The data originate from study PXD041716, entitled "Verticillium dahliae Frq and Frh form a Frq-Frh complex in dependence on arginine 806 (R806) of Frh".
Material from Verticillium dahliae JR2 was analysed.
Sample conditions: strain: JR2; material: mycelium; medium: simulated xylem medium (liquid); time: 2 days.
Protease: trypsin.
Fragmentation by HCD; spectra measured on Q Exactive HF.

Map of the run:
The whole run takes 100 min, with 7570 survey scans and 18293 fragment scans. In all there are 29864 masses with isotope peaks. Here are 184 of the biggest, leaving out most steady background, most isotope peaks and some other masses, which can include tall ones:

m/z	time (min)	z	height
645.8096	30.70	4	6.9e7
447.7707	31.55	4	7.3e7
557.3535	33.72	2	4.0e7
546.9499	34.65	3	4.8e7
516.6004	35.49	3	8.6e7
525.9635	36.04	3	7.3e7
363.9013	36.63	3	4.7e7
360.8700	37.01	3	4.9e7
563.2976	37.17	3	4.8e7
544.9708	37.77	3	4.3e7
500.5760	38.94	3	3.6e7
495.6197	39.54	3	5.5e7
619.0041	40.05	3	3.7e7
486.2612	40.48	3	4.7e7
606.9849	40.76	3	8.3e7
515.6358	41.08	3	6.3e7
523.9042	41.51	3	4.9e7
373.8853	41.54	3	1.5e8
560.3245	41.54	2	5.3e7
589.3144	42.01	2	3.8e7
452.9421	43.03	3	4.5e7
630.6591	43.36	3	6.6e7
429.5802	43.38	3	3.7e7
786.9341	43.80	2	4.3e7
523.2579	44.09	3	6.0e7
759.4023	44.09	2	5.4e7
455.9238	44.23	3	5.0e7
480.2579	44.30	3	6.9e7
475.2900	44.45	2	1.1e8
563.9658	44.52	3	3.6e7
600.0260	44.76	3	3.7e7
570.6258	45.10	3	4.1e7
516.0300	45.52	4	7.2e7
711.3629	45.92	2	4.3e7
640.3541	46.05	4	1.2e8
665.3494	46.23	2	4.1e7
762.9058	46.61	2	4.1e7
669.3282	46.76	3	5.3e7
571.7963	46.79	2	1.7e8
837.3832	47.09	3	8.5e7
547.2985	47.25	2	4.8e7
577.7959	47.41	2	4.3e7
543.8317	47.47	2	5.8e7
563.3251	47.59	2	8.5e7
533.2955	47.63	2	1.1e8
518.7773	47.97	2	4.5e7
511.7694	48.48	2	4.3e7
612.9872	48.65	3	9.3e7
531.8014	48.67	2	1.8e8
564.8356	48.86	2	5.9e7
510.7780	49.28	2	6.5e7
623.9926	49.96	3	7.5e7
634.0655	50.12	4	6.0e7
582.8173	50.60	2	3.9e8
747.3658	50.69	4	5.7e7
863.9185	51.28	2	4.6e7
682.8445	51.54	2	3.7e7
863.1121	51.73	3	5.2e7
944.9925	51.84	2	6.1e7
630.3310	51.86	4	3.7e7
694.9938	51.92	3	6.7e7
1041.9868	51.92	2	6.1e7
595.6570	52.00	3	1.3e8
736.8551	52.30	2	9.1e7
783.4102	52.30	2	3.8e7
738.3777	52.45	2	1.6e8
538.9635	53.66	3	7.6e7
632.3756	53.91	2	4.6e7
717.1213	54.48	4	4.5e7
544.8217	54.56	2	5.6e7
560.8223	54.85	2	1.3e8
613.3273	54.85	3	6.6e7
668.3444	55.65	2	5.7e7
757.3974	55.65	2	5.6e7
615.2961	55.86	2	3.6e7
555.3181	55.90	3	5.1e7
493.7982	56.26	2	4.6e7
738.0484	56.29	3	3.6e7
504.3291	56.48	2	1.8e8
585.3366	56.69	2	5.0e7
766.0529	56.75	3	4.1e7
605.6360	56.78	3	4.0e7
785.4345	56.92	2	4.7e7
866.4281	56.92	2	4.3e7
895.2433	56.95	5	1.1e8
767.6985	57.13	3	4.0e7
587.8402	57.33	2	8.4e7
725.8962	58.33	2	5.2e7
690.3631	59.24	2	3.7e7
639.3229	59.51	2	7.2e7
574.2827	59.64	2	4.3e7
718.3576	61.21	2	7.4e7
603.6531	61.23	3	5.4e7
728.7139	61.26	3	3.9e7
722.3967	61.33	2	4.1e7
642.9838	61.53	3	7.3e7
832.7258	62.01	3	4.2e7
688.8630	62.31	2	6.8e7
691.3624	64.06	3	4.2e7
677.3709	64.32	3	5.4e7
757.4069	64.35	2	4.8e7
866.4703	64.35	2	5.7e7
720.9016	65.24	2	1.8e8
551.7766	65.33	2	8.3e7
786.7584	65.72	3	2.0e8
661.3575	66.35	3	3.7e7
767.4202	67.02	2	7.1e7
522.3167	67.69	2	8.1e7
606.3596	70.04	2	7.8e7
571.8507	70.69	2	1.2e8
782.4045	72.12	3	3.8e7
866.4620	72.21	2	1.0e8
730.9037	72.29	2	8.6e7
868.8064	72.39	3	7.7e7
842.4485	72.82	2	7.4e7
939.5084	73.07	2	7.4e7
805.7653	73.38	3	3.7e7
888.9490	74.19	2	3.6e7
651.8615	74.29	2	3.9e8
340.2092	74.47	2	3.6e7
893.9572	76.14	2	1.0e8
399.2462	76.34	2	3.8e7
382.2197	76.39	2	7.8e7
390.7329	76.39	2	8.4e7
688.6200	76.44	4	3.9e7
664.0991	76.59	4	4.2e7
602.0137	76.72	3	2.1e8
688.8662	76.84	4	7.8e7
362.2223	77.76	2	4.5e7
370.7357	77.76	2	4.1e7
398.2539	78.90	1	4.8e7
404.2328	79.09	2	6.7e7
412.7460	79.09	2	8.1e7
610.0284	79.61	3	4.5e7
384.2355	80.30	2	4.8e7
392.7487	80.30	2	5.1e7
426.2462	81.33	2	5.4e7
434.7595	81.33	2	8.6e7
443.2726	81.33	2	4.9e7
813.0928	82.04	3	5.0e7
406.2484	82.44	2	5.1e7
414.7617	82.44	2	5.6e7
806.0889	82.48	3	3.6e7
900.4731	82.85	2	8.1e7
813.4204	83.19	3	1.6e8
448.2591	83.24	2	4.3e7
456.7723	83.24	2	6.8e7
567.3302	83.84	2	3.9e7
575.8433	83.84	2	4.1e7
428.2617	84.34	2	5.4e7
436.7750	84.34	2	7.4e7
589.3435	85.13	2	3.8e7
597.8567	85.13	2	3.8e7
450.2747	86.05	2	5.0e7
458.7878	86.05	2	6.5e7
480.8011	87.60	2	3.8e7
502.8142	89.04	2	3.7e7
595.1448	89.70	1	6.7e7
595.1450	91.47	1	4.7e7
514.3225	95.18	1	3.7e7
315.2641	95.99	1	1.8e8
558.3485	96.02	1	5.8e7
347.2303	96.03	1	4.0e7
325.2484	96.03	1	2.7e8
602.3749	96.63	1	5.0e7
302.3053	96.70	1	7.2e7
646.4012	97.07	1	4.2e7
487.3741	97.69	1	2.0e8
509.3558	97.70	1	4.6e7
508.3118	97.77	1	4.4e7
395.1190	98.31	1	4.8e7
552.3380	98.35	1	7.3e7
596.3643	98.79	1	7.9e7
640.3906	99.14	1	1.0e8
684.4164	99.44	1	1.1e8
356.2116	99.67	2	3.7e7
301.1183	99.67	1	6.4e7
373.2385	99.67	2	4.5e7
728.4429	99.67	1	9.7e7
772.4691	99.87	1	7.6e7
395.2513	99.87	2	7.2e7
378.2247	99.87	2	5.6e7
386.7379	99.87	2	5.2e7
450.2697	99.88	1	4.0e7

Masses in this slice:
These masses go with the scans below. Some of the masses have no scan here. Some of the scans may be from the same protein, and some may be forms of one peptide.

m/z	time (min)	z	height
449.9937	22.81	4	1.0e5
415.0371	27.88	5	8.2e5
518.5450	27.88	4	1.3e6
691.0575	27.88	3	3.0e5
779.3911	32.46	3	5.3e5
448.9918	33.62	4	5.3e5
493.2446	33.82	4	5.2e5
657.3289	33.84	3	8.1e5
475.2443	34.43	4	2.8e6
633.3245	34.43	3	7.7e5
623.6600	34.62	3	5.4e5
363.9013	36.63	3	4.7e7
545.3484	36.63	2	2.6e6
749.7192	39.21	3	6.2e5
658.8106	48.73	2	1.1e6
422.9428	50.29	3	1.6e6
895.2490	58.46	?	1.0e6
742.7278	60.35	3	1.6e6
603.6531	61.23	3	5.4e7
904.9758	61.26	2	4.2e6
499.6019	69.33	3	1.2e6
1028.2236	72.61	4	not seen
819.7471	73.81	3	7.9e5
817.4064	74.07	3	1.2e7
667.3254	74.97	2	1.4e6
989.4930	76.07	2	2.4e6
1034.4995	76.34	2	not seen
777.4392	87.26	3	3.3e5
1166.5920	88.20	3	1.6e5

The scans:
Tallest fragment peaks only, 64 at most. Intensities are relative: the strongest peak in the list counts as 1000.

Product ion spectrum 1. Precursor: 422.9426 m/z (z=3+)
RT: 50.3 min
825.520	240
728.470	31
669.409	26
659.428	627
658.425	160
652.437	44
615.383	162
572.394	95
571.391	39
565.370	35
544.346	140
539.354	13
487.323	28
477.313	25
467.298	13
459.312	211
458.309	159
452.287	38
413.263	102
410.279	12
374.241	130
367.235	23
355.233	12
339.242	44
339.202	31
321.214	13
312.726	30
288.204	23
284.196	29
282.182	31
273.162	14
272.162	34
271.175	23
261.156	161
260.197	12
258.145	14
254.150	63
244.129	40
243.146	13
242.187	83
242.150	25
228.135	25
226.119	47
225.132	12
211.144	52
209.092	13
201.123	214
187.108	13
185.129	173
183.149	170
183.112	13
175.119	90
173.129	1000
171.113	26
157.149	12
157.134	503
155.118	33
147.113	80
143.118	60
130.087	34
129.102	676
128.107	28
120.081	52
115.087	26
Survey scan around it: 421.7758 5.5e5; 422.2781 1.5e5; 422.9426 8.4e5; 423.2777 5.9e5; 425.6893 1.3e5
Assignments: y1+ (147.113), y2+ (261.156), y3+ (374.241), y4+ (487.323), y5+ (544.346), y6+ (615.383), y7+ (728.470), y8+ (825.520), y8++ (413.263), y9++ (477.313), b2+ (201.123), b5+ (539.354), b6+ (652.437), y1-H2O+ (129.102), y1-NH3+ (130.087), y2-H2O+ (243.146), y2-NH3+ (244.129), b2-H2O+ (183.112), a2+ (173.129), IAG internal (242.150), PIA internal (282.182), GLL internal (284.196), PIAG internal (339.202), LKP internal (339.242), IAGL internal (355.233), KPIA internal (410.279), PIAGL internal (452.287), PIAGLL internal (565.370)
ID: SLLKPIAGLLNK
Match confidence: confident
From: NmrA-like domain-containing protein (BJF96_g9027, A0A2J8DNR3)

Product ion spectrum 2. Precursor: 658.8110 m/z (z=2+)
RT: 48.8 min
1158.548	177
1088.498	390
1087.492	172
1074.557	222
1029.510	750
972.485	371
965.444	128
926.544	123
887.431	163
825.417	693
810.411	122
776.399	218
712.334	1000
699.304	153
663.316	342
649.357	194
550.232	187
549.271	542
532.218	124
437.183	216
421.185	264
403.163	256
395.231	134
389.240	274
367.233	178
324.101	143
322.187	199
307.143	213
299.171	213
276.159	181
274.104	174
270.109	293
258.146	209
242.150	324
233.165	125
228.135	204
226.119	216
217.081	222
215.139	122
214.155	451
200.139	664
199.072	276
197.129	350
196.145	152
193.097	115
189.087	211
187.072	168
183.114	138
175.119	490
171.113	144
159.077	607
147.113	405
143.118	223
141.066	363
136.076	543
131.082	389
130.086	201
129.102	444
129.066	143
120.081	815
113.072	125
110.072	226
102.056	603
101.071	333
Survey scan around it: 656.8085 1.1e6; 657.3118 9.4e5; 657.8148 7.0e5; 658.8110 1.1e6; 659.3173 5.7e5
Assignments: y1+ (147.113), y2+ (276.159), y3+ (389.240), y4+ (549.271), y5+ (712.334), y6+ (825.417), y7+ (972.485), y8+ (1029.510), y9+ (1158.548), b2+ (159.077), y1-H2O+ (129.102), y1-NH3+ (130.086), y2-H2O+ (258.146), b2-H2O+ (141.066), b3-H2O+ (270.109), a2+ (131.082), EG internal (187.072), SE-CO internal (189.087), SE-H2O internal (199.072), SE internal (217.081), SEG internal (274.104), YC[+57.0215] internal (324.101), C[+57.0215]LE internal (403.163), LYC[+57.0215] internal (437.183), immonium E (102.056), immonium F (120.081), immonium Y (136.076)
ID: ASEGFLYC[+57.0215]LEK
Match confidence: confident
From: FACT complex subunit POB3 (BJF96_g4598, A0A444RR93)

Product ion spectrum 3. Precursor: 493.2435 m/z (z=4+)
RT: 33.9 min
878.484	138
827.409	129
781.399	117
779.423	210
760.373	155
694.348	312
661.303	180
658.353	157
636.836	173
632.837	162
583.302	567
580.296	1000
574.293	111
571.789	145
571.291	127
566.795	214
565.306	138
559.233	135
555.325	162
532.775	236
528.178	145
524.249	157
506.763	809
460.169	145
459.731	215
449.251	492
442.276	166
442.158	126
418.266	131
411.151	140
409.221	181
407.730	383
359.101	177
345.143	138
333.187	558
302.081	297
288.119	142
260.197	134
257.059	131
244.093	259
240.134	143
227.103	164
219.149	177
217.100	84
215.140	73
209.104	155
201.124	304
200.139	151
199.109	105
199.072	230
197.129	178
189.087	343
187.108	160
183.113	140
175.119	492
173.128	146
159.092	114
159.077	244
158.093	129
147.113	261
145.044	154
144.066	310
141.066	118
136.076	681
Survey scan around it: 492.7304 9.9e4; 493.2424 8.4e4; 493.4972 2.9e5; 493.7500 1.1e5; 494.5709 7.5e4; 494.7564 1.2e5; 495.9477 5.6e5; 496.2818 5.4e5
Assignments: y1+ (147.113), y2+ (260.197), y4+ (418.266), y5+ (555.325), y7+ (779.423), y8+ (878.484), y10++ (532.775), y11++ (583.302), y12++ (632.837), b4+ (345.143), b5+ (460.169), b6+ (559.233), y4-NH3++ (201.124), y11-H2O++ (574.293), b2-H2O+ (199.072), b5-H2O+ (442.158), a2+ (189.087), GAD internal (244.093), TGE internal (288.119), HSAL internal (409.221)
ID: DTGADVFVTGEVSHHSALK
Match confidence: confident
From: Uncharacterized protein (BJF96_g4986, A0AA44WL44)

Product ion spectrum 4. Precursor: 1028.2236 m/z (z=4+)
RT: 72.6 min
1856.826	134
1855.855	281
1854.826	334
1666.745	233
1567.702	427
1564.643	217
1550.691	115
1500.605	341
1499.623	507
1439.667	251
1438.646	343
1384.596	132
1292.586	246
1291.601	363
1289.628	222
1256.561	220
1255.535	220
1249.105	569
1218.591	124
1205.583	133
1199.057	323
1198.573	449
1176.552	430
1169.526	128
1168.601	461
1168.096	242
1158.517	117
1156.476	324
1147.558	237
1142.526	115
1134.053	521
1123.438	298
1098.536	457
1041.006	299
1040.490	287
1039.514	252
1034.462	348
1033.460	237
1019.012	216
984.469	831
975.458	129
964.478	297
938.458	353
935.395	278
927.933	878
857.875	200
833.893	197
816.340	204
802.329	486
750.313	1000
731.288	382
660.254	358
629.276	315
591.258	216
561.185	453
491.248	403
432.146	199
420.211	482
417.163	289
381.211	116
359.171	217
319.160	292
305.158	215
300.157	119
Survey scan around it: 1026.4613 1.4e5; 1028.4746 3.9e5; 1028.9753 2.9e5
Assignments: y3+ (319.160), y4+ (420.211), y5+ (491.248), y9+ (938.458), y10+ (1039.514), y11+ (1176.552), y12+ (1291.601), y13+ (1438.646), y14+ (1567.702), y15+ (1666.745), y15++ (833.893), y17+ (1854.826), y17++ (927.933), y18++ (984.469), y19++ (1041.006), y20++ (1098.536), y21++ (1134.053), y22++ (1198.573), y23++ (1249.105), y32+++ (1142.526), b10+ (1156.476), b11+ (1255.535), b12+ (1384.596), b13+ (1499.623), b13++ (750.313), y14-NH3+ (1550.691), y18-H2O++ (975.458), b3-H2O+ (359.171), ADI internal (300.157), TEAD internal (417.163)
ID: FTQC[+57.0215]FGDKGDVEDITEADIISTVEFDHTGNYLATGDK isolated at M+1
Match confidence: confident
From: Protein phosphatase PP2A regulatory subunit B (VDGE_08848, A0A444S519)

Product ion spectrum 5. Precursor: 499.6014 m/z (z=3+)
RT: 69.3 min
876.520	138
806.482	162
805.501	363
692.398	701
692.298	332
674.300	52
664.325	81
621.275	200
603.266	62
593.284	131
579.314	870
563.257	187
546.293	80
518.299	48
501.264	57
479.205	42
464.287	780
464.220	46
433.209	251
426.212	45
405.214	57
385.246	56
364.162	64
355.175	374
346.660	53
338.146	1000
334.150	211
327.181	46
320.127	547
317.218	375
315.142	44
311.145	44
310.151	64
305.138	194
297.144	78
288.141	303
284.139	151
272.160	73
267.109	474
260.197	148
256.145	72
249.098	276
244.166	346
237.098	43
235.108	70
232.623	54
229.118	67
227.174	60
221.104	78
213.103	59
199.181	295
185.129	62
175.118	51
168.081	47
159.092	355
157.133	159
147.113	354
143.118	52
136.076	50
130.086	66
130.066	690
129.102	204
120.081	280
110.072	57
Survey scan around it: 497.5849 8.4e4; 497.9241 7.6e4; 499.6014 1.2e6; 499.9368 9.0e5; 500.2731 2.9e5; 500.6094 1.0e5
Assignments: y1+ (147.113), y2+ (260.197), y3+ (317.218), y4+ (464.287), y5+ (579.314), y6+ (692.398), y8+ (876.520), b2+ (267.109), b3+ (338.146), b5+ (621.275), b5++ (311.145), b6++ (346.660), y1-H2O+ (129.102), y1-NH3+ (130.086), b2-H2O+ (249.098), b5-H2O+ (603.266), b6-H2O+ (674.300), a3+ (310.151), a5+ (593.284), AL-CO internal (157.133), AL internal (185.129), LL-CO internal (199.181), LL internal (227.174), LD internal (229.118), PW-CO internal (256.145), PW internal (284.139), APW internal (355.175), APWA internal (426.212), LDFG internal (433.209), immonium H (110.072), immonium F (120.081), immonium W (159.092)
ID: EHAPWALLDFGIK
Match confidence: confident
From: 3-isopropylmalate dehydratase (BJF96_g3377, A0AA44WNX2)

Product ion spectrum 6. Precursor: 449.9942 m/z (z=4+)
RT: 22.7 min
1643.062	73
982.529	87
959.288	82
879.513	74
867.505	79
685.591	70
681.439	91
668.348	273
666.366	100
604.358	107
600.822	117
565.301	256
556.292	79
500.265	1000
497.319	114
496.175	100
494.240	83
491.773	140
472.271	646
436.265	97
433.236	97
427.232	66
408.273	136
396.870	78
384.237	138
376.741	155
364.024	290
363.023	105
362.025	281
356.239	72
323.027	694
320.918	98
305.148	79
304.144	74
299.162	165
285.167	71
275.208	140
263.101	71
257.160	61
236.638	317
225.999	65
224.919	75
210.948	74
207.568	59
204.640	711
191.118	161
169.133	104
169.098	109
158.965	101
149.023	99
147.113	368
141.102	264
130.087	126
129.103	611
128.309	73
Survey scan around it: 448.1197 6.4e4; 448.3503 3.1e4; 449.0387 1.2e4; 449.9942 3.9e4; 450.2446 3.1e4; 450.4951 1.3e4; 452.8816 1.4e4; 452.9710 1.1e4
Assignments: y1+ (147.113), y2+ (275.208), y6+ (681.439), y7++ (376.741), y8+ (867.505), y9+ (982.529), y9++ (491.773), y10++ (565.301), y11++ (600.822), y12+++ (433.236), b2+ (304.144), b4+ (500.265), b5++ (299.162), b6+ (668.348), y1-H2O+ (129.103), y1-NH3+ (130.087), y10-H2O++ (556.292), b4-CH4SO+ (436.265), b6-CH4SO+ (604.358), a4+ (472.271)
ID: M[+15.9949]RPVPAFDDAGHIVKK
Match confidence: confident
From: Dihydrolipoamide acetyltransferase component of pyruvate dehydrogenase complex (VDGE_04361, A0A444S3F8)

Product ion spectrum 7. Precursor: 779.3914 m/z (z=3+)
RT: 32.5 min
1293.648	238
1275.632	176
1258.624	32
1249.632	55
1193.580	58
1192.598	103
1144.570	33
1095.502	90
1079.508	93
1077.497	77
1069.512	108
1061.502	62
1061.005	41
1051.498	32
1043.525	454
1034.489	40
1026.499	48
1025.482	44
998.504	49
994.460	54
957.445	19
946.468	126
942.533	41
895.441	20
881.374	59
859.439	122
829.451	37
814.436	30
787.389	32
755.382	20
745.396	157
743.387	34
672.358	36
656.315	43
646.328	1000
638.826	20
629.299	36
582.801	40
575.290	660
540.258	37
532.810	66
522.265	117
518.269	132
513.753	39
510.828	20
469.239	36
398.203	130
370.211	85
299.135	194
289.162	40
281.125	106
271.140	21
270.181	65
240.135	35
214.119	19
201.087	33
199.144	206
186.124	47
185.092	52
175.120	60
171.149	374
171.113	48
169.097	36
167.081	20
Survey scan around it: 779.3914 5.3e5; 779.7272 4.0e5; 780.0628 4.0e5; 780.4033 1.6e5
Assignments: y1+ (175.120), y6+ (518.269), y7+ (575.290), y8+ (646.328), y9+ (745.396), y10+ (859.439), y11+ (946.468), y12+ (1043.525), y12++ (522.265), y13+ (1144.570), y16++ (755.382), y22++ (1069.512), b2+ (199.144), b3+ (270.181), b10+ (1079.508), b10++ (540.258), b11+ (1192.598), b12+ (1293.648), y8-NH3+ (629.299), y12-NH3+ (1026.499), y12-NH3++ (513.753), y21-NH3++ (1025.482), y22-NH3++ (1061.005), b10-H2O+ (1061.502), b12-H2O+ (1275.632), b15-H2O++ (787.389), a2+ (171.149), PS-H2O internal (167.081), VA internal (171.113), PS internal (185.092), NV-CO internal (186.124), AE internal (201.087), NV internal (214.119), PSN-H2O internal (281.125), PSN internal (299.135), PSNV internal (398.203), PSNVA internal (469.239)
ID: VVAENNLSHDLTPSNVAGGGGATR
Match confidence: confident
From: Protein phosphatase PP2A regulatory subunit B (VDGE_08848, A0A444S519)

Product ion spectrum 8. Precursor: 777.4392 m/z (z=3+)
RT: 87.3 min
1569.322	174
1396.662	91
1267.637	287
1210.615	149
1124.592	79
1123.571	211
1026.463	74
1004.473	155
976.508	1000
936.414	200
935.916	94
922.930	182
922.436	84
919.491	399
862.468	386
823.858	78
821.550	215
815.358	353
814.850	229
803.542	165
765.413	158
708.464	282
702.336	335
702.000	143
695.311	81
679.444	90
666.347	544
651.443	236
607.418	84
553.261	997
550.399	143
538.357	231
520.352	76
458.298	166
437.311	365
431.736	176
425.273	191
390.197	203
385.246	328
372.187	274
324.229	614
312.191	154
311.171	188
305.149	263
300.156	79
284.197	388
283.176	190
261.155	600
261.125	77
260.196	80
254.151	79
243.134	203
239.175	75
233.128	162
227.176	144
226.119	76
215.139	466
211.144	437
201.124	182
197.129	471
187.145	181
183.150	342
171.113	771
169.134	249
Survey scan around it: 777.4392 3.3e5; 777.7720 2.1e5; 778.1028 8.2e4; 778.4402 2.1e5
Assignments: y2+ (261.155), y3+ (390.197), y4+ (553.261), y5+ (666.347), y6+ (765.413), y7+ (862.468), y7++ (431.736), y8+ (919.491), y9+ (976.508), y10+ (1123.571), y11+ (1210.615), y12+ (1267.637), y13+ (1396.662), b2+ (171.113), b3+ (284.197), b4+ (385.246), b7+ (708.464), b8+ (821.550), y3-H2O+ (372.187), b8-H2O+ (803.542), PV-CO internal (169.134), PI-CO internal (183.150), LT-CO internal (187.145), PV internal (197.129), PI internal (211.144), LT internal (215.139), IL internal (227.176), LE internal (243.134), GPV internal (254.151), LEG internal (300.156), GGPV internal (311.171), LTP internal (312.191), PIL internal (324.229), LTPI internal (425.273), PILI internal (437.311), PILIL internal (550.399), PILILE internal (679.444)
ID: AVLTPILILEGSFGGPVIYENK
Match confidence: confident
From: Brix domain-containing protein (BJF96_g4221, A0AA44WJ61)

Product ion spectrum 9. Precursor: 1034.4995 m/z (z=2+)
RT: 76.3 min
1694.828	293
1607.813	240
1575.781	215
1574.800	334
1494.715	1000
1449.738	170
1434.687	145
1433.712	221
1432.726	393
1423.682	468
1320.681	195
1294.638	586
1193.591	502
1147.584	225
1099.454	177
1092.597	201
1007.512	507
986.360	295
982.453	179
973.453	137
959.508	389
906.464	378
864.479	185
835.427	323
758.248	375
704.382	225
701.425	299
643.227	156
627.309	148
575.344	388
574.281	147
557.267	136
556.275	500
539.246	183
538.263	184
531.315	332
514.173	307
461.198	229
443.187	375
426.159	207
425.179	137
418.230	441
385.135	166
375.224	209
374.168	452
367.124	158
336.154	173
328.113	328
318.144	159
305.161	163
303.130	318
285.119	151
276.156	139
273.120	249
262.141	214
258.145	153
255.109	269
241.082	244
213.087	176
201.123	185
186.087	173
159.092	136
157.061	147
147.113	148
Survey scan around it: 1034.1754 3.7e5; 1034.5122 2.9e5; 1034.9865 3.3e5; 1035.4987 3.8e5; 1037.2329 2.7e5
Assignments: y1+ (147.113), y2+ (276.156), y3+ (375.224), y5+ (575.344), y6+ (704.382), y7+ (835.427), y8+ (906.464), y9+ (1007.512), y10+ (1193.591), y11+ (1294.638), y12+ (1423.682), y13+ (1494.715), y14+ (1607.813), y15+ (1694.828), b3+ (303.130), b4+ (374.168), b5+ (461.198), b6+ (574.281), y2-H2O+ (258.145), b3-H2O+ (285.119), b5-H2O+ (443.187), b6-H2O+ (556.275), b6-NH3+ (557.267), b7-H2O+ (627.309), NA internal (186.087), SI internal (201.123), SNA-H2O internal (255.109), SNA internal (273.120), immonium W (159.092)
ID: TSNASIAETWTAMESLVEK
Match confidence: confident
From: NADP-dependent oxidoreductase domain-containing protein (BJF96_g1088, A0A2J8CTC6)

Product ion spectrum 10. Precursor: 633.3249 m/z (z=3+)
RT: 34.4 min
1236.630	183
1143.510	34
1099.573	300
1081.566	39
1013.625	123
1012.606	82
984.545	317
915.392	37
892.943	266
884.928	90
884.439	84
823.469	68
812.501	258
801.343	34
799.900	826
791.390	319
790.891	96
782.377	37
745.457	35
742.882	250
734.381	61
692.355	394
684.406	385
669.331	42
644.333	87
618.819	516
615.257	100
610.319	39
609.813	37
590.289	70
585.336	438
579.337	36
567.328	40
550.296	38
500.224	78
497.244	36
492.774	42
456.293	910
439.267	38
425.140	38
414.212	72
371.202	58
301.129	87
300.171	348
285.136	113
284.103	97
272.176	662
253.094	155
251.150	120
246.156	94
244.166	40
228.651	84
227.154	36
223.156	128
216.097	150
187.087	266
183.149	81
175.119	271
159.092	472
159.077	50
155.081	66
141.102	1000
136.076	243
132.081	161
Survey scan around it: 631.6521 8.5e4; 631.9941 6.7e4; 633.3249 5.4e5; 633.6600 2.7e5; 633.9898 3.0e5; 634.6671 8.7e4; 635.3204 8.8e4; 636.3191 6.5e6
Assignments: y1+ (175.119), y2+ (246.156), y4+ (456.293), y4++ (228.651), y5+ (585.336), y6+ (684.406), y7+ (812.501), y9+ (984.545), y9++ (492.774), y10+ (1099.573), y10++ (550.296), y11+ (1236.630), y11++ (618.819), y12++ (692.355), y13++ (742.882), y14++ (799.900), y15++ (892.943), b2+ (300.171), b3+ (414.212), y4-NH3+ (439.267), y5-H2O+ (567.328), y10-H2O+ (1081.566), y11-H2O++ (609.813), y14-H2O++ (790.891), y14-NH3++ (791.390), b4-H2O+ (497.244), a2+ (272.176), NT internal (216.097), HD internal (253.094), FH internal (285.136), WN internal (301.129), HDGD internal (425.140), NTFH internal (500.224), immonium W (159.092), y11-H2O++ 13C (610.319)
ID: LWNTFHDGDKVEPIAR
Match confidence: confident
From: NADP-dependent oxidoreductase domain-containing protein (BJF96_g1088, A0A2J8CTC6)

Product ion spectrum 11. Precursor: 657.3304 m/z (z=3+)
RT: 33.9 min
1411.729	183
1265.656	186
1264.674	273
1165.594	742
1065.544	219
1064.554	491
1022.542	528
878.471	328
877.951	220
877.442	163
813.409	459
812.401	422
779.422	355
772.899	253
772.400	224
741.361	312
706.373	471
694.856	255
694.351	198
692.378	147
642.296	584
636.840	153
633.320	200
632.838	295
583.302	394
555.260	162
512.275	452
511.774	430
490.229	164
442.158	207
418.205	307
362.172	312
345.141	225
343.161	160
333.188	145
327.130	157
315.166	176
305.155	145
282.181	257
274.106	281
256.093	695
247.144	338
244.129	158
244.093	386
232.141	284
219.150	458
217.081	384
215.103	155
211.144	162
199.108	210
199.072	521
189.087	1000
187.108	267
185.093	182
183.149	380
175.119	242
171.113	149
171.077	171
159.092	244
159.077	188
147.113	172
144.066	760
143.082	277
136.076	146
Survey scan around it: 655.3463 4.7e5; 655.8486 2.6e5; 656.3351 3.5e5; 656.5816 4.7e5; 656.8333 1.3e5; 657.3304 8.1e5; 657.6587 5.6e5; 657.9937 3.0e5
Same neutral mass as scan 3, in a different charge state and at about the same time. The peaks in common include scan 3's b4+, y1+, y7+, y8+, y11++ and y12++.
Assignments: y1+ (147.113), y6+ (692.378), y7+ (779.422), y8+ (878.471), y10+ (1064.554), y11+ (1165.594), y11++ (583.302), y12+ (1264.674), y12++ (632.838), y13+ (1411.729), y13++ (706.373), y15++ (813.409), y17++ (877.442), b2+ (217.081), b3+ (274.106), b4+ (345.141), b2-H2O+ (199.072), b3-H2O+ (256.093), b4-H2O+ (327.130), b5-H2O+ (442.158), a2+ (189.087), TG internal (159.077), VS internal (187.108), DV internal (215.103), VF-CO internal (219.150), GAD internal (244.093), VF internal (247.144), GADV internal (343.161), DVF internal (362.172), y17++ 13C (877.951)
ID: DTGADVFVTGEVSHHSALK
Match confidence: confident
From: Uncharacterized protein (BJF96_g4986, A0AA44WL44)

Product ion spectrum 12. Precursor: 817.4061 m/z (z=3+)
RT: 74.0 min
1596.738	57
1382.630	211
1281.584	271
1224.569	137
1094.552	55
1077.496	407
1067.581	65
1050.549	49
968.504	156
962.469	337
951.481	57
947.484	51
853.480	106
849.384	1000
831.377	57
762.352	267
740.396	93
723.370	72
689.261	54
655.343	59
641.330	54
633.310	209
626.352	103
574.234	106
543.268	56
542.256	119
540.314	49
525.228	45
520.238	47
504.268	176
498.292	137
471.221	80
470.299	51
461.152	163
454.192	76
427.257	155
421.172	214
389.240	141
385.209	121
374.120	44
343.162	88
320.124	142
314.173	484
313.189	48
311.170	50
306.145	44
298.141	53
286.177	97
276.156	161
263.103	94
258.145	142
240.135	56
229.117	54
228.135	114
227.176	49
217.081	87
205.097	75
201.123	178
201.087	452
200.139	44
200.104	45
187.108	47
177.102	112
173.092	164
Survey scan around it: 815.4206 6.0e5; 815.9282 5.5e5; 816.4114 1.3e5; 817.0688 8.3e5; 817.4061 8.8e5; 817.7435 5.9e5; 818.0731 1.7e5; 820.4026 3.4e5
Assignments: no assignments
ID: not identified

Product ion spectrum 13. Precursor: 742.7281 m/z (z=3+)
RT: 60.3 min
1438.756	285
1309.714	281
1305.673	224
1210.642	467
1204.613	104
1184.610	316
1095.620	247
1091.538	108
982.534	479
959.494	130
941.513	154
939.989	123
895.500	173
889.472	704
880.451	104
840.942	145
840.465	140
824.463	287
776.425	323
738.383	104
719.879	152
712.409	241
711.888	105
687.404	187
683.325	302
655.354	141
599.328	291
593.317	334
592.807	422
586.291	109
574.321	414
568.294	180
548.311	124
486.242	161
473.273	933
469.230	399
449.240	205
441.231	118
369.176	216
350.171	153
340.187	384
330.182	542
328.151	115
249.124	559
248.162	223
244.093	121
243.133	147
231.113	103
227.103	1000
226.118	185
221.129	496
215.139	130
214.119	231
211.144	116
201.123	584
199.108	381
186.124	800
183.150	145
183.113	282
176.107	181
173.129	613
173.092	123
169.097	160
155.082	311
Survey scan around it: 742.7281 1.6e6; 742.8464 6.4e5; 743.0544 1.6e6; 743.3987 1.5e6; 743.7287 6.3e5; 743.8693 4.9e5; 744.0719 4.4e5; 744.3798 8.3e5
Assignments: y2+ (248.162), y4+ (473.273), y5+ (574.321), y6+ (687.404), y7+ (824.463), y8+ (895.500), y9+ (982.534), y10+ (1095.620), y10++ (548.311), y11+ (1210.642), y12+ (1309.714), y12++ (655.354), y13+ (1438.756), y13++ (719.879), y14++ (776.425), y15++ (840.942), y16++ (889.472), y17++ (939.989), b2+ (201.123), b4+ (449.240), b2-H2O+ (183.113), b3-H2O+ (330.182), a2+ (173.129), TP internal (199.108), IT internal (215.139), TF-CO internal (221.129), PQ internal (226.118), PE internal (227.103), TF-H2O internal (231.113), EI internal (243.133), TF internal (249.124), TPE internal (328.151), PEI internal (340.187), TFT internal (350.171), PEIE internal (469.230), PEIEVD internal (683.325)
ID: VTFTPEIEVDISAHITPQTK
Match confidence: confident
From: cystathionine gamma-lyase (BJF96_g7760, A0A444RYF6)

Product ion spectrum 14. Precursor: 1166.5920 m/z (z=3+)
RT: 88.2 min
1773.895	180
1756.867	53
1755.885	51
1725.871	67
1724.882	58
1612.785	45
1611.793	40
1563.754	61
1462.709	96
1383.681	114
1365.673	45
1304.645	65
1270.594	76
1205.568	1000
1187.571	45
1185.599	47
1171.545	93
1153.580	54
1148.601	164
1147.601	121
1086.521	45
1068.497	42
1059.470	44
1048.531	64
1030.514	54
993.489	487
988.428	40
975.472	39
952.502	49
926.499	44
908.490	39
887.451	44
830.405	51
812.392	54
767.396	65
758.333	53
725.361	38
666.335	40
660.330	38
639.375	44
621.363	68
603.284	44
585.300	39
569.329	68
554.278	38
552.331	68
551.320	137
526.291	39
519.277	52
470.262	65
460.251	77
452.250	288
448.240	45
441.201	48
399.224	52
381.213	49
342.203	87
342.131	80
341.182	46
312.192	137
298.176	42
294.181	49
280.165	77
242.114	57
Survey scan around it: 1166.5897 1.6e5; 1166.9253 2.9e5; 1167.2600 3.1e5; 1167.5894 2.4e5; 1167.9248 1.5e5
Assignments: y4+ (448.240), y5+ (519.277), y7+ (767.396), y9+ (993.489), y11+ (1205.568), y11++ (603.284), y12+ (1304.645), y14+ (1462.709), y15+ (1563.754), y17+ (1773.895), y17++ (887.451), b3+ (342.203), b6+ (639.375), b8+ (926.499), b15+ (1611.793), b16+ (1724.882), y9-H2O+ (975.472), y16-NH3++ (830.405), y17-H2O+ (1755.885), y17-NH3+ (1756.867), b6-H2O+ (621.363), b8-H2O+ (908.490), b11-H2O+ (1153.580), PTV-H2O internal (280.165), IPT-H2O internal (294.181), PTV internal (298.176), IPT internal (312.192), PED internal (342.131), PTVT internal (399.224), PEDV internal (441.201), PITGT internal (470.262), PITGTV internal (569.329), PTVTW internal (585.300), b15+ 13C (1612.785), b16+ 13C (1725.871)
ID: DIIPTVTWGTSPEDVIPITGTVPDPETFATEAK
Match confidence: fairly confident
From: 3-isopropylmalate dehydratase (BJF96_g3377, A0AA44WNX2)

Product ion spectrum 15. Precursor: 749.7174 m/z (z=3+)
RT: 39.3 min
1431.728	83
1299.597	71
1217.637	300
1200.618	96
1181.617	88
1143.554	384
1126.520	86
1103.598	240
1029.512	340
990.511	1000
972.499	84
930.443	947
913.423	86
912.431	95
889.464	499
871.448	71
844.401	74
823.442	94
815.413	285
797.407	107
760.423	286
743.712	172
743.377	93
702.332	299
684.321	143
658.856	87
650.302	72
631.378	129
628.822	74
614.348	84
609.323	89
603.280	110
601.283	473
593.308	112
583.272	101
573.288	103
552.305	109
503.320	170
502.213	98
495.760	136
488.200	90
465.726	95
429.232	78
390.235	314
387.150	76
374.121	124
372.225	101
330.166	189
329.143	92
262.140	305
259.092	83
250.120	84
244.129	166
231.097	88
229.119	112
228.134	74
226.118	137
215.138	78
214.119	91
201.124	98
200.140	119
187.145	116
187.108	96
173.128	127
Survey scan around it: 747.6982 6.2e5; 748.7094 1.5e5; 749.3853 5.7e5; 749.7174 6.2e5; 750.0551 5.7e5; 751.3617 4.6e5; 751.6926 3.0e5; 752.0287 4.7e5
Assignments: y2+ (262.140), y3+ (390.235), y4+ (503.320), y5+ (631.378), y6+ (760.423), y7+ (889.464), y8+ (990.511), y8++ (495.760), y9+ (1103.598), y9++ (552.305), y10+ (1217.637), y10++ (609.323), y11++ (658.856), y12+ (1431.728), y14++ (823.442), b2+ (244.129), b4+ (502.213), b5+ (601.283), b6+ (702.332), b7+ (815.413), b8+ (930.443), b8++ (465.726), b9+ (1029.512), b10+ (1143.554), b11++ (628.822), y3-H2O+ (372.225), y3-NH3++ (187.108), y5-NH3+ (614.348), y7-H2O+ (871.448), y8-H2O+ (972.499), y10-NH3+ (1200.618), b2-H2O+ (226.118), b5-H2O+ (583.272), b6-H2O+ (684.321), b7-H2O+ (797.407), b8-H2O+ (912.431), b8-NH3+ (913.423), b10-NH3+ (1126.520), a5+ (573.288), prec-H2O+++ (743.377), prec-NH3+++ (743.712), VT-CO internal (173.128), TL-CO internal (187.145), NL-CO internal (200.140), VT internal (201.124), VN internal (214.119), TL internal (215.138), NL internal (228.134), EV internal (229.119), TE internal (231.097), EE internal (259.092), DVN internal (329.143), EVT internal (330.166), DEE internal (374.121), EEQ internal (387.150), VTLD internal (429.232), TEEQ internal (488.200)
ID: KDEEVTLDVNLTEEQIKDK isolated at M+1
Match confidence: confident
From: FACT complex subunit POB3 (BJF96_g4598, A0A444RR93)

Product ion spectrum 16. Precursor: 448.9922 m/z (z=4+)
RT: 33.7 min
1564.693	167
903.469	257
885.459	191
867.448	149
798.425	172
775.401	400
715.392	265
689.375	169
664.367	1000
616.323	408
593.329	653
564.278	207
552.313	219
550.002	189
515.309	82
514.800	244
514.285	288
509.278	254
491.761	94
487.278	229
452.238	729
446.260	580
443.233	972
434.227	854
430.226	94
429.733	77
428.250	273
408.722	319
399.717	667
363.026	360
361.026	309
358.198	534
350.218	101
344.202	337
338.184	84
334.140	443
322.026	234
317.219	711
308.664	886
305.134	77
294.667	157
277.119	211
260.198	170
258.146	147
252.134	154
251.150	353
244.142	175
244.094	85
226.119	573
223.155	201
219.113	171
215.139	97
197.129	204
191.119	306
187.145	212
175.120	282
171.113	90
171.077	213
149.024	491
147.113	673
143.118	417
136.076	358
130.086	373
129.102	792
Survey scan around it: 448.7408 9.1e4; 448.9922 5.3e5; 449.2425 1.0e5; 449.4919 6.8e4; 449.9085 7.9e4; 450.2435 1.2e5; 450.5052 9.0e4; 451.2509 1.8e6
Assignments: y1+ (147.113), y2+ (260.198), y3+ (317.219), y4+ (446.260), y5+ (593.329), y6+ (664.367), b2+ (251.150), b3+ (350.218), b4+ (487.278), b4++ (244.142), b5+ (616.323), b5++ (308.664), b6+ (715.392), b6++ (358.198), b7++ (408.722), b8+ (903.469), b8++ (452.238), y1-H2O+ (129.102), y1-NH3+ (130.086), y4-H2O+ (428.250), y7-NH3+ (775.401), b7-H2O+ (798.425), b7-H2O++ (399.717), b8-H2O+ (885.459), b8-H2O++ (443.233), b9-H2O++ (491.761), a2+ (223.155), GL-CO internal (143.118), GL internal (171.113), AF-CO internal (191.119), AF internal (219.113), PQ internal (226.119), FE internal (277.119), FEG internal (334.140)
ID: HLVHEVTSPQAFEGLK isolated at M+1
Match confidence: confident
From: 3-isopropylmalate dehydratase (BJF96_g3377, A0AA44WNX2)

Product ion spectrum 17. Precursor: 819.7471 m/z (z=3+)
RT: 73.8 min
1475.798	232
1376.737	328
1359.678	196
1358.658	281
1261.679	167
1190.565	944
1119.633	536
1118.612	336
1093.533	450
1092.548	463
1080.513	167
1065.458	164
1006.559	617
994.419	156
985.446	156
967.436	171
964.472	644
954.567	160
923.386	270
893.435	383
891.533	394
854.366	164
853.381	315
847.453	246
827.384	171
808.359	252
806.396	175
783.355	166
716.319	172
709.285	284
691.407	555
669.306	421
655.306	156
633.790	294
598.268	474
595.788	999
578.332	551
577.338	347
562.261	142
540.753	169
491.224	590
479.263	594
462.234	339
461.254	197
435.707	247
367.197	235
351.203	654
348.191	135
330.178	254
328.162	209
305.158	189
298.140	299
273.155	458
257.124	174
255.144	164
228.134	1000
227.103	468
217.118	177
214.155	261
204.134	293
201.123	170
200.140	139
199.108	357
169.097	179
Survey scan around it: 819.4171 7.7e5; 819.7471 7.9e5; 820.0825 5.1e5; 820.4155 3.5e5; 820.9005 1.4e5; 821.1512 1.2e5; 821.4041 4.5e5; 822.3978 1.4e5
Assignments: y2+ (204.134), y3+ (351.203), y4+ (479.263), y5+ (578.332), y6+ (691.407), y8+ (891.533), y9+ (1006.559), y10+ (1119.633), y13+ (1376.737), y14+ (1475.798), y21++ (1092.548), b8+ (854.366), b16++ (827.384), y4-H2O+ (461.254), y4-NH3+ (462.234)
ID: SK[+58.0055]GGDVDHQVDAALDSLLVQFGK
Match confidence: leaning
From: Transaldolase (BJF96_g5255, A0A444RSW9), if the peptide is right

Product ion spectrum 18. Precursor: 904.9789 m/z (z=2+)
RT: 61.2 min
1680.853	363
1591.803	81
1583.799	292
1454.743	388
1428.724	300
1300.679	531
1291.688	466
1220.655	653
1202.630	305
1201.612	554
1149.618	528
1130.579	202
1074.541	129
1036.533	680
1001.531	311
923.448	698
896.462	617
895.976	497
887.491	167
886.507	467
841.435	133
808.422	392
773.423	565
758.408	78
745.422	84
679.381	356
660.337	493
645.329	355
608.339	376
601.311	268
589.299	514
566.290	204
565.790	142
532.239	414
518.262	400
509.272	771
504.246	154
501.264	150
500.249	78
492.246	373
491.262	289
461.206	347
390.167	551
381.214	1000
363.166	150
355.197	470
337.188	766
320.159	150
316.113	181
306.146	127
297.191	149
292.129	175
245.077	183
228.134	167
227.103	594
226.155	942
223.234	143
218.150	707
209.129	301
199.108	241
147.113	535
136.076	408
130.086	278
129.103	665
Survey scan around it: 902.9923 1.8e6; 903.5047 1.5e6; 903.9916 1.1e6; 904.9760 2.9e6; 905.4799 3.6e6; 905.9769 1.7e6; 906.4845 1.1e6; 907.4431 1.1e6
Assignments: y1+ (147.113), y2+ (218.150), y3+ (381.214), y4+ (509.272), y5+ (608.339), y6+ (679.381), y7+ (808.422), y8+ (923.448), y9+ (1036.533), y10+ (1149.618), y11+ (1220.655), y12+ (1291.688), y13+ (1454.743), y14+ (1583.799), y15+ (1680.853), b2+ (226.155), b3+ (355.197), b4+ (518.262), b5+ (589.299), b6+ (660.337), b7+ (773.423), b8+ (886.507), b9+ (1001.531), b9++ (501.264), b10+ (1130.579), b10++ (565.790), b11+ (1201.612), b11++ (601.311), b12+ (1300.679), b14+ (1591.803), y1-H2O+ (129.103), y1-NH3+ (130.086), y4-H2O+ (491.262), y4-NH3+ (492.246), b2-NH3+ (209.129), b3-H2O+ (337.188), b4-H2O+ (500.249), a7+ (745.422), prec-H2O++ (895.976), prec-NH3++ (896.462), PE-CO internal (199.108), PE internal (227.103), VQ internal (228.134), DE internal (245.077), QY internal (292.129), YAA internal (306.146), DEA internal (316.113), QYA internal (363.166), PEY internal (390.167), PEYA internal (461.206), PEYAA internal (532.239), PEYAAL internal (645.329), immonium Y (136.076)
ID: KPEYAALIDEAVQYAK
Match confidence: confident
From: Transaldolase (BJF96_g5255, A0A444RSW9)

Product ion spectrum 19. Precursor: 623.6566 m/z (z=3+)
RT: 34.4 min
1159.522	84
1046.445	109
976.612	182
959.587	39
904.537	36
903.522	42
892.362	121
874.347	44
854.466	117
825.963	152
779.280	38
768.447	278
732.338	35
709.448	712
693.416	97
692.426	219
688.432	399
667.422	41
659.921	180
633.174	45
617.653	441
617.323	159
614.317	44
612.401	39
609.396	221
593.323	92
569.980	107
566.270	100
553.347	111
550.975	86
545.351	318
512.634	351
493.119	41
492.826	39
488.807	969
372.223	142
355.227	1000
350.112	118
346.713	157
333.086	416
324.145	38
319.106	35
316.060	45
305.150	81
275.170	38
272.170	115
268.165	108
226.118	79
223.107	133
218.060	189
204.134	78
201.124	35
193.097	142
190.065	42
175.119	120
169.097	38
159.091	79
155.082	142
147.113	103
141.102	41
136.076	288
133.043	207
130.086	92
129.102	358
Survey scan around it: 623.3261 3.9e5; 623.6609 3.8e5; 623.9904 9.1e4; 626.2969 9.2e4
Assignments: y1+ (175.119), y2+ (272.170), y5+ (612.401), y6+ (709.448), y6++ (355.227), y9+ (976.612), y9++ (488.807), y10++ (545.351), y11++ (609.396), y12++ (659.921), y13++ (688.432), y14++ (768.447), y14+++ (512.634), y15++ (825.963), y15+++ (550.975), y16++ (854.466), y16+++ (569.980), b2+ (218.060), b3+ (333.086), b4+ (493.119), b7+ (779.280), b8+ (892.362), b10+ (1046.445), b11+ (1159.522), y6-NH3+ (692.426), y6-NH3++ (346.713), y9-NH3+ (959.587), b6-H2O+ (633.174), b8-H2O+ (874.347), a1+ (133.043), a2+ (190.065), prec-H2O+++ (617.323), prec-NH3+++ (617.653), PA-CO internal (141.102), PG internal (155.082), PA internal (169.097), LPG internal (268.165), C[+57.0215]GT internal (319.106)
ID: C[+57.0215]GDC[+57.0215]GTKLPGIPALRPR isolated at M+1
Match confidence: confident
From: 60S ribosomal protein L34-B (BJF96_g1896, A0A2J8EGU0)

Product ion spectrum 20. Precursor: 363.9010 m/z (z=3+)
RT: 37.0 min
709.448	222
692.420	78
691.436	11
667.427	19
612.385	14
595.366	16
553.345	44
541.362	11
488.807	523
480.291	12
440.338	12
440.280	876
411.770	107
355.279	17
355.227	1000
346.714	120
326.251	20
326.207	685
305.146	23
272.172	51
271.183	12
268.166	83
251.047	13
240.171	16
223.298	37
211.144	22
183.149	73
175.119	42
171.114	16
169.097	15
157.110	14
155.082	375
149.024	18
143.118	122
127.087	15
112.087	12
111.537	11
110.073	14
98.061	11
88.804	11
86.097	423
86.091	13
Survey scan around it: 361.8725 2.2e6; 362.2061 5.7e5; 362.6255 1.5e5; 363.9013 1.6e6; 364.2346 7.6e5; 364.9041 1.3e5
Assignments: y1+ (175.119), y2+ (272.172), y4+ (541.362), y4++ (271.183), y6+ (709.448), y6++ (355.227), y7++ (411.770), y8++ (440.280), y9++ (488.807), y9+++ (326.207), b2+ (211.144), b3+ (268.166), y1-H2O+ (157.110), y5-NH3+ (595.366), y6-NH3+ (692.420), y6-NH3++ (346.714), y9-NH3++ (480.291), a2+ (183.149), a3+ (240.171), PG-CO internal (127.087), GI-CO internal (143.118), PG internal (155.082), PA internal (169.097), GI internal (171.114), immonium L/I (86.097), immonium R-NH3 (112.087)
ID: LPGIPALRPR
Match confidence: confident
From: 60S ribosomal protein L34-B (BJF96_g1896, A0A2J8EGU0)

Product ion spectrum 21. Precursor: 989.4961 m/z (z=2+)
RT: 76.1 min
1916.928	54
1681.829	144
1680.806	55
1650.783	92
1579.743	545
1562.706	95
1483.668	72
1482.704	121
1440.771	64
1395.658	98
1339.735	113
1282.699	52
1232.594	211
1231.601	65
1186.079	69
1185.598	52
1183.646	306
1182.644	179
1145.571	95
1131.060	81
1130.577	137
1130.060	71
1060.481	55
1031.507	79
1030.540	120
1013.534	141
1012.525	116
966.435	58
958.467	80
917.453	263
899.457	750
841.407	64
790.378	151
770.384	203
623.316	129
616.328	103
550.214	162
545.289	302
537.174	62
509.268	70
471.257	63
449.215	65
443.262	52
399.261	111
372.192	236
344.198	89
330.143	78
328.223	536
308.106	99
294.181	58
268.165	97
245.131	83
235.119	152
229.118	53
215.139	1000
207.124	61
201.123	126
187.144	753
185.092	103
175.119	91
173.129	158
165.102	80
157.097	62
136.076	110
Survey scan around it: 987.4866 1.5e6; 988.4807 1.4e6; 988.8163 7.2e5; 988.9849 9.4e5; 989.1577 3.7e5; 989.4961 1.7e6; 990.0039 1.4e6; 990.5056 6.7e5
Assignments: y2+ (294.181), y4+ (509.268), y5+ (623.316), y6+ (770.384), y7+ (917.453), y8+ (1030.540), y9+ (1145.571), y10+ (1232.594), y11+ (1395.658), y12+ (1482.704), y13+ (1579.743), y13++ (790.378), y14+ (1650.783), b2+ (215.139), b3+ (328.223), b4+ (399.261), y8-H2O+ (1012.525), y13-NH3+ (1562.706), a2+ (187.144), PS-CO internal (157.097), PS internal (185.092), DI-CO internal (201.123), DI internal (229.118), NNT internal (330.143), PSYSD internal (550.214), immonium Y (136.076), y8-H2O+ 13C (1013.534)
ID: TIIAPSYSDIFFNNTFK
Match confidence: confident
From: 3-isopropylmalate dehydratase (BJF96_g3377, A0AA44WNX2)

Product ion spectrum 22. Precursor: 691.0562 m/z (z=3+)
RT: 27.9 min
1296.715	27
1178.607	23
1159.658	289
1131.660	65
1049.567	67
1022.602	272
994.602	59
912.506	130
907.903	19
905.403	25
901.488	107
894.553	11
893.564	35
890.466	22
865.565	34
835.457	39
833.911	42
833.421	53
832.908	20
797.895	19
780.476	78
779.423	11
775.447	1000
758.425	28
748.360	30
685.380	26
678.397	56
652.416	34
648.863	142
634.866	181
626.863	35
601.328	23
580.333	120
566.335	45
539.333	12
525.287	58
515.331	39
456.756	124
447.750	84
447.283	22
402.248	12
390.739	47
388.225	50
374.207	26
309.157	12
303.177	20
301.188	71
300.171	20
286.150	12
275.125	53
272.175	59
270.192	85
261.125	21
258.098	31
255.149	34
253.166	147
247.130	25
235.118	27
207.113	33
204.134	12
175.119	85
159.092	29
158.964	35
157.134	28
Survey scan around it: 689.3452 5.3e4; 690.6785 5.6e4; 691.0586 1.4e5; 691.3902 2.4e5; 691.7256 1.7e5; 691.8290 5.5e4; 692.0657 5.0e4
Assignments: y1+ (175.119), y2+ (303.177), y3+ (402.248), y4+ (515.331), y5+ (678.397), y6+ (775.447), y6++ (388.225), y7+ (912.506), y7++ (456.756), y8+ (1049.567), y8++ (525.287), y9+ (1178.607), y15++ (901.488), y15+++ (601.328), b2+ (270.192), b5+ (539.333), b6+ (652.416), b7+ (780.476), b7++ (390.739), b8+ (893.564), b8++ (447.283), b9+ (1022.602), b10+ (1159.658), b10++ (580.333), b11+ (1296.715), b11++ (648.863), b14++ (835.457), y2-NH3+ (286.150), y6-NH3+ (758.425), b2-NH3+ (253.166), a8+ (865.565), a9+ (994.602), a10+ (1131.660), prec-NH3+++ (685.380), HP internal (235.118), HH-CO internal (247.130), PY internal (261.125), HH internal (275.125), PYL internal (374.207)
ID: IRPATLQIEHHPYLVQR
Match confidence: confident
From: NADP-dependent oxidoreductase domain-containing protein (BJF96_g1088, A0A2J8CTC6)

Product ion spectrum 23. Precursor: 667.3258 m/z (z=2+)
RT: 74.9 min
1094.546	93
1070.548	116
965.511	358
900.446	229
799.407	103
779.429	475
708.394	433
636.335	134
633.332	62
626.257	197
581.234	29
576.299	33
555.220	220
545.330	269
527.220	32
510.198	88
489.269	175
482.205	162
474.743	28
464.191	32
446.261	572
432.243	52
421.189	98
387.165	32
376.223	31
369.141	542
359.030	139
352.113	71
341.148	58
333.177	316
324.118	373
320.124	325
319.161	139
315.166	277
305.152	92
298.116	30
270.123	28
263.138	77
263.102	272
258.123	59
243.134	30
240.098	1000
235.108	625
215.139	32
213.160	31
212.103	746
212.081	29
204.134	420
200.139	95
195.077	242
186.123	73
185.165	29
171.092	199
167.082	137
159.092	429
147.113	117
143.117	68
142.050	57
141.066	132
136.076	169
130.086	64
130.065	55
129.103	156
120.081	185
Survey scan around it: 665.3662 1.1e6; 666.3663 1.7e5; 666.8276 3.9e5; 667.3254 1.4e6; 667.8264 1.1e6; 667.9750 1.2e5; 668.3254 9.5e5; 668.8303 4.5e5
Assignments: y1+ (147.113), y3+ (319.161), y4+ (432.243), y5+ (489.269), y6+ (636.335), y7+ (799.407), y8+ (900.446), y10+ (1070.548), b2+ (263.102), b3+ (320.124), y1-H2O+ (129.103), y1-NH3+ (130.086), a2+ (235.108), immonium F (120.081), immonium Y (136.076)
ID: DFGLTYFGLGDK isolated at M+1
Match confidence: fairly confident
Close rivals: DFGLTYFGLDGK isolated at M+1, doubtful
From: 3-isopropylmalate dehydratase (BJF96_g3377, A0AA44WNX2)

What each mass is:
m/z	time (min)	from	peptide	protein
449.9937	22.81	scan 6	M[+15.9949]RPVPAFDDAGHIVKK	Dihydrolipoamide acetyltransferase component of pyruvate dehydrogenase complex (A0A444S3F8)
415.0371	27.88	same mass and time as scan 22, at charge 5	IRPATLQIEHHPYLVQR	NADP-dependent oxidoreductase domain-containing protein (A0A2J8CTC6)
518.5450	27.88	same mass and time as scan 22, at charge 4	IRPATLQIEHHPYLVQR	NADP-dependent oxidoreductase domain-containing protein (A0A2J8CTC6)
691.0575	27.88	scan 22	IRPATLQIEHHPYLVQR	NADP-dependent oxidoreductase domain-containing protein (A0A2J8CTC6)
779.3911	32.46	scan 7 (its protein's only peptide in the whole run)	VVAENNLSHDLTPSNVAGGGGATR	Protein phosphatase PP2A regulatory subunit B (A0A444S519) (rests on one peptide)
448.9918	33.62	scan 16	HLVHEVTSPQAFEGLK isolated at M+1	3-isopropylmalate dehydratase (A0AA44WNX2)
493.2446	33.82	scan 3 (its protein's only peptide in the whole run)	DTGADVFVTGEVSHHSALK	Uncharacterized protein (A0AA44WL44) (rests on one peptide)
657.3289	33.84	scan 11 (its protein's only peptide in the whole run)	DTGADVFVTGEVSHHSALK	Uncharacterized protein (A0AA44WL44) (rests on one peptide)
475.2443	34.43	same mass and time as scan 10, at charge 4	LWNTFHDGDKVEPIAR	NADP-dependent oxidoreductase domain-containing protein (A0A2J8CTC6)
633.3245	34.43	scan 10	LWNTFHDGDKVEPIAR	NADP-dependent oxidoreductase domain-containing protein (A0A2J8CTC6)
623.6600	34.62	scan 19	C[+57.0215]GDC[+57.0215]GTKLPGIPALRPR isolated at M+1	60S ribosomal protein L34-B (A0A2J8EGU0)
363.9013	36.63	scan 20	LPGIPALRPR	60S ribosomal protein L34-B (A0A2J8EGU0)
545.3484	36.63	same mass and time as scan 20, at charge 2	LPGIPALRPR	60S ribosomal protein L34-B (A0A2J8EGU0)
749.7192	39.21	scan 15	KDEEVTLDVNLTEEQIKDK isolated at M+1	FACT complex subunit POB3 (A0A444RR93)
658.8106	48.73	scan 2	ASEGFLYC[+57.0215]LEK	FACT complex subunit POB3 (A0A444RR93)
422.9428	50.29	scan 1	SLLKPIAGLLNK	NmrA-like domain-containing protein (A0A2J8DNR3)
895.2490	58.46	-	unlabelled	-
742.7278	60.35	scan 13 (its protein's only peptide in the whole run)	VTFTPEIEVDISAHITPQTK	cystathionine gamma-lyase (A0A444RYF6) (rests on one peptide)
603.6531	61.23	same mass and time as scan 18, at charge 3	KPEYAALIDEAVQYAK	Transaldolase (A0A444RSW9)
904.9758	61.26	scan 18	KPEYAALIDEAVQYAK	Transaldolase (A0A444RSW9)
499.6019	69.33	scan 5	EHAPWALLDFGIK	3-isopropylmalate dehydratase (A0AA44WNX2)
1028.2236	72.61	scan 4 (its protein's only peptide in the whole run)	FTQC[+57.0215]FGDKGDVEDITEADIISTVEFDHTGNYLATGDK isolated at M+1	Protein phosphatase PP2A regulatory subunit B (A0A444S519) (rests on one peptide)
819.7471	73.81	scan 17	SK[+58.0055]GGDVDHQVDAALDSLLVQFGK (uncertain)	Transaldolase (A0A444RSW9), if the peptide is right
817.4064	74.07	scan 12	unlabelled	-
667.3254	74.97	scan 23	DFGLTYFGLGDK isolated at M+1	3-isopropylmalate dehydratase (A0AA44WNX2)
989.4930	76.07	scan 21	TIIAPSYSDIFFNNTFK	3-isopropylmalate dehydratase (A0AA44WNX2)
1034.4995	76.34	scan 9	TSNASIAETWTAMESLVEK	NADP-dependent oxidoreductase domain-containing protein (A0A2J8CTC6)
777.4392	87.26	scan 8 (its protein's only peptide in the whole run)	AVLTPILILEGSFGGPVIYENK	Brix domain-containing protein (A0AA44WJ61) (rests on one peptide)
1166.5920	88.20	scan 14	DIIPTVTWGTSPEDVIPITGTVPDPETFATEAK	3-isopropylmalate dehydratase (A0AA44WNX2)

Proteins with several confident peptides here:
- Scans 2 and 15: 2 peptides of FACT complex subunit POB3 (BJF96_g4598, A0A444RR93). These scans cover residues 316-334 and 385-395 of its 574 residues.
- Scans 4 and 7: 2 peptides of Protein phosphatase PP2A regulatory subunit B (VDGE_08848, A0A444S519). These scans cover residues 86-122 and 200-223 of its 554 residues.
- Scans 5, 14, 16, 21 and 23: 5 peptides of 3-isopropylmalate dehydratase (BJF96_g3377, A0AA44WNX2). These scans cover residues 36-51, 104-115, 297-329 and 621-650 of its 775 residues.
- Scans 9, 10 and 22: 3 peptides of NADP-dependent oxidoreductase domain-containing protein (BJF96_g1088, A0A2J8CTC6). These scans cover residues 81-96, 141-159 and 184-200 of its 324 residues.
- Scans 19 and 20: 2 peptides of 60S ribosomal protein L34-B (BJF96_g1896, A0A2J8EGU0). These scans cover residues 45-61 of its 116 residues.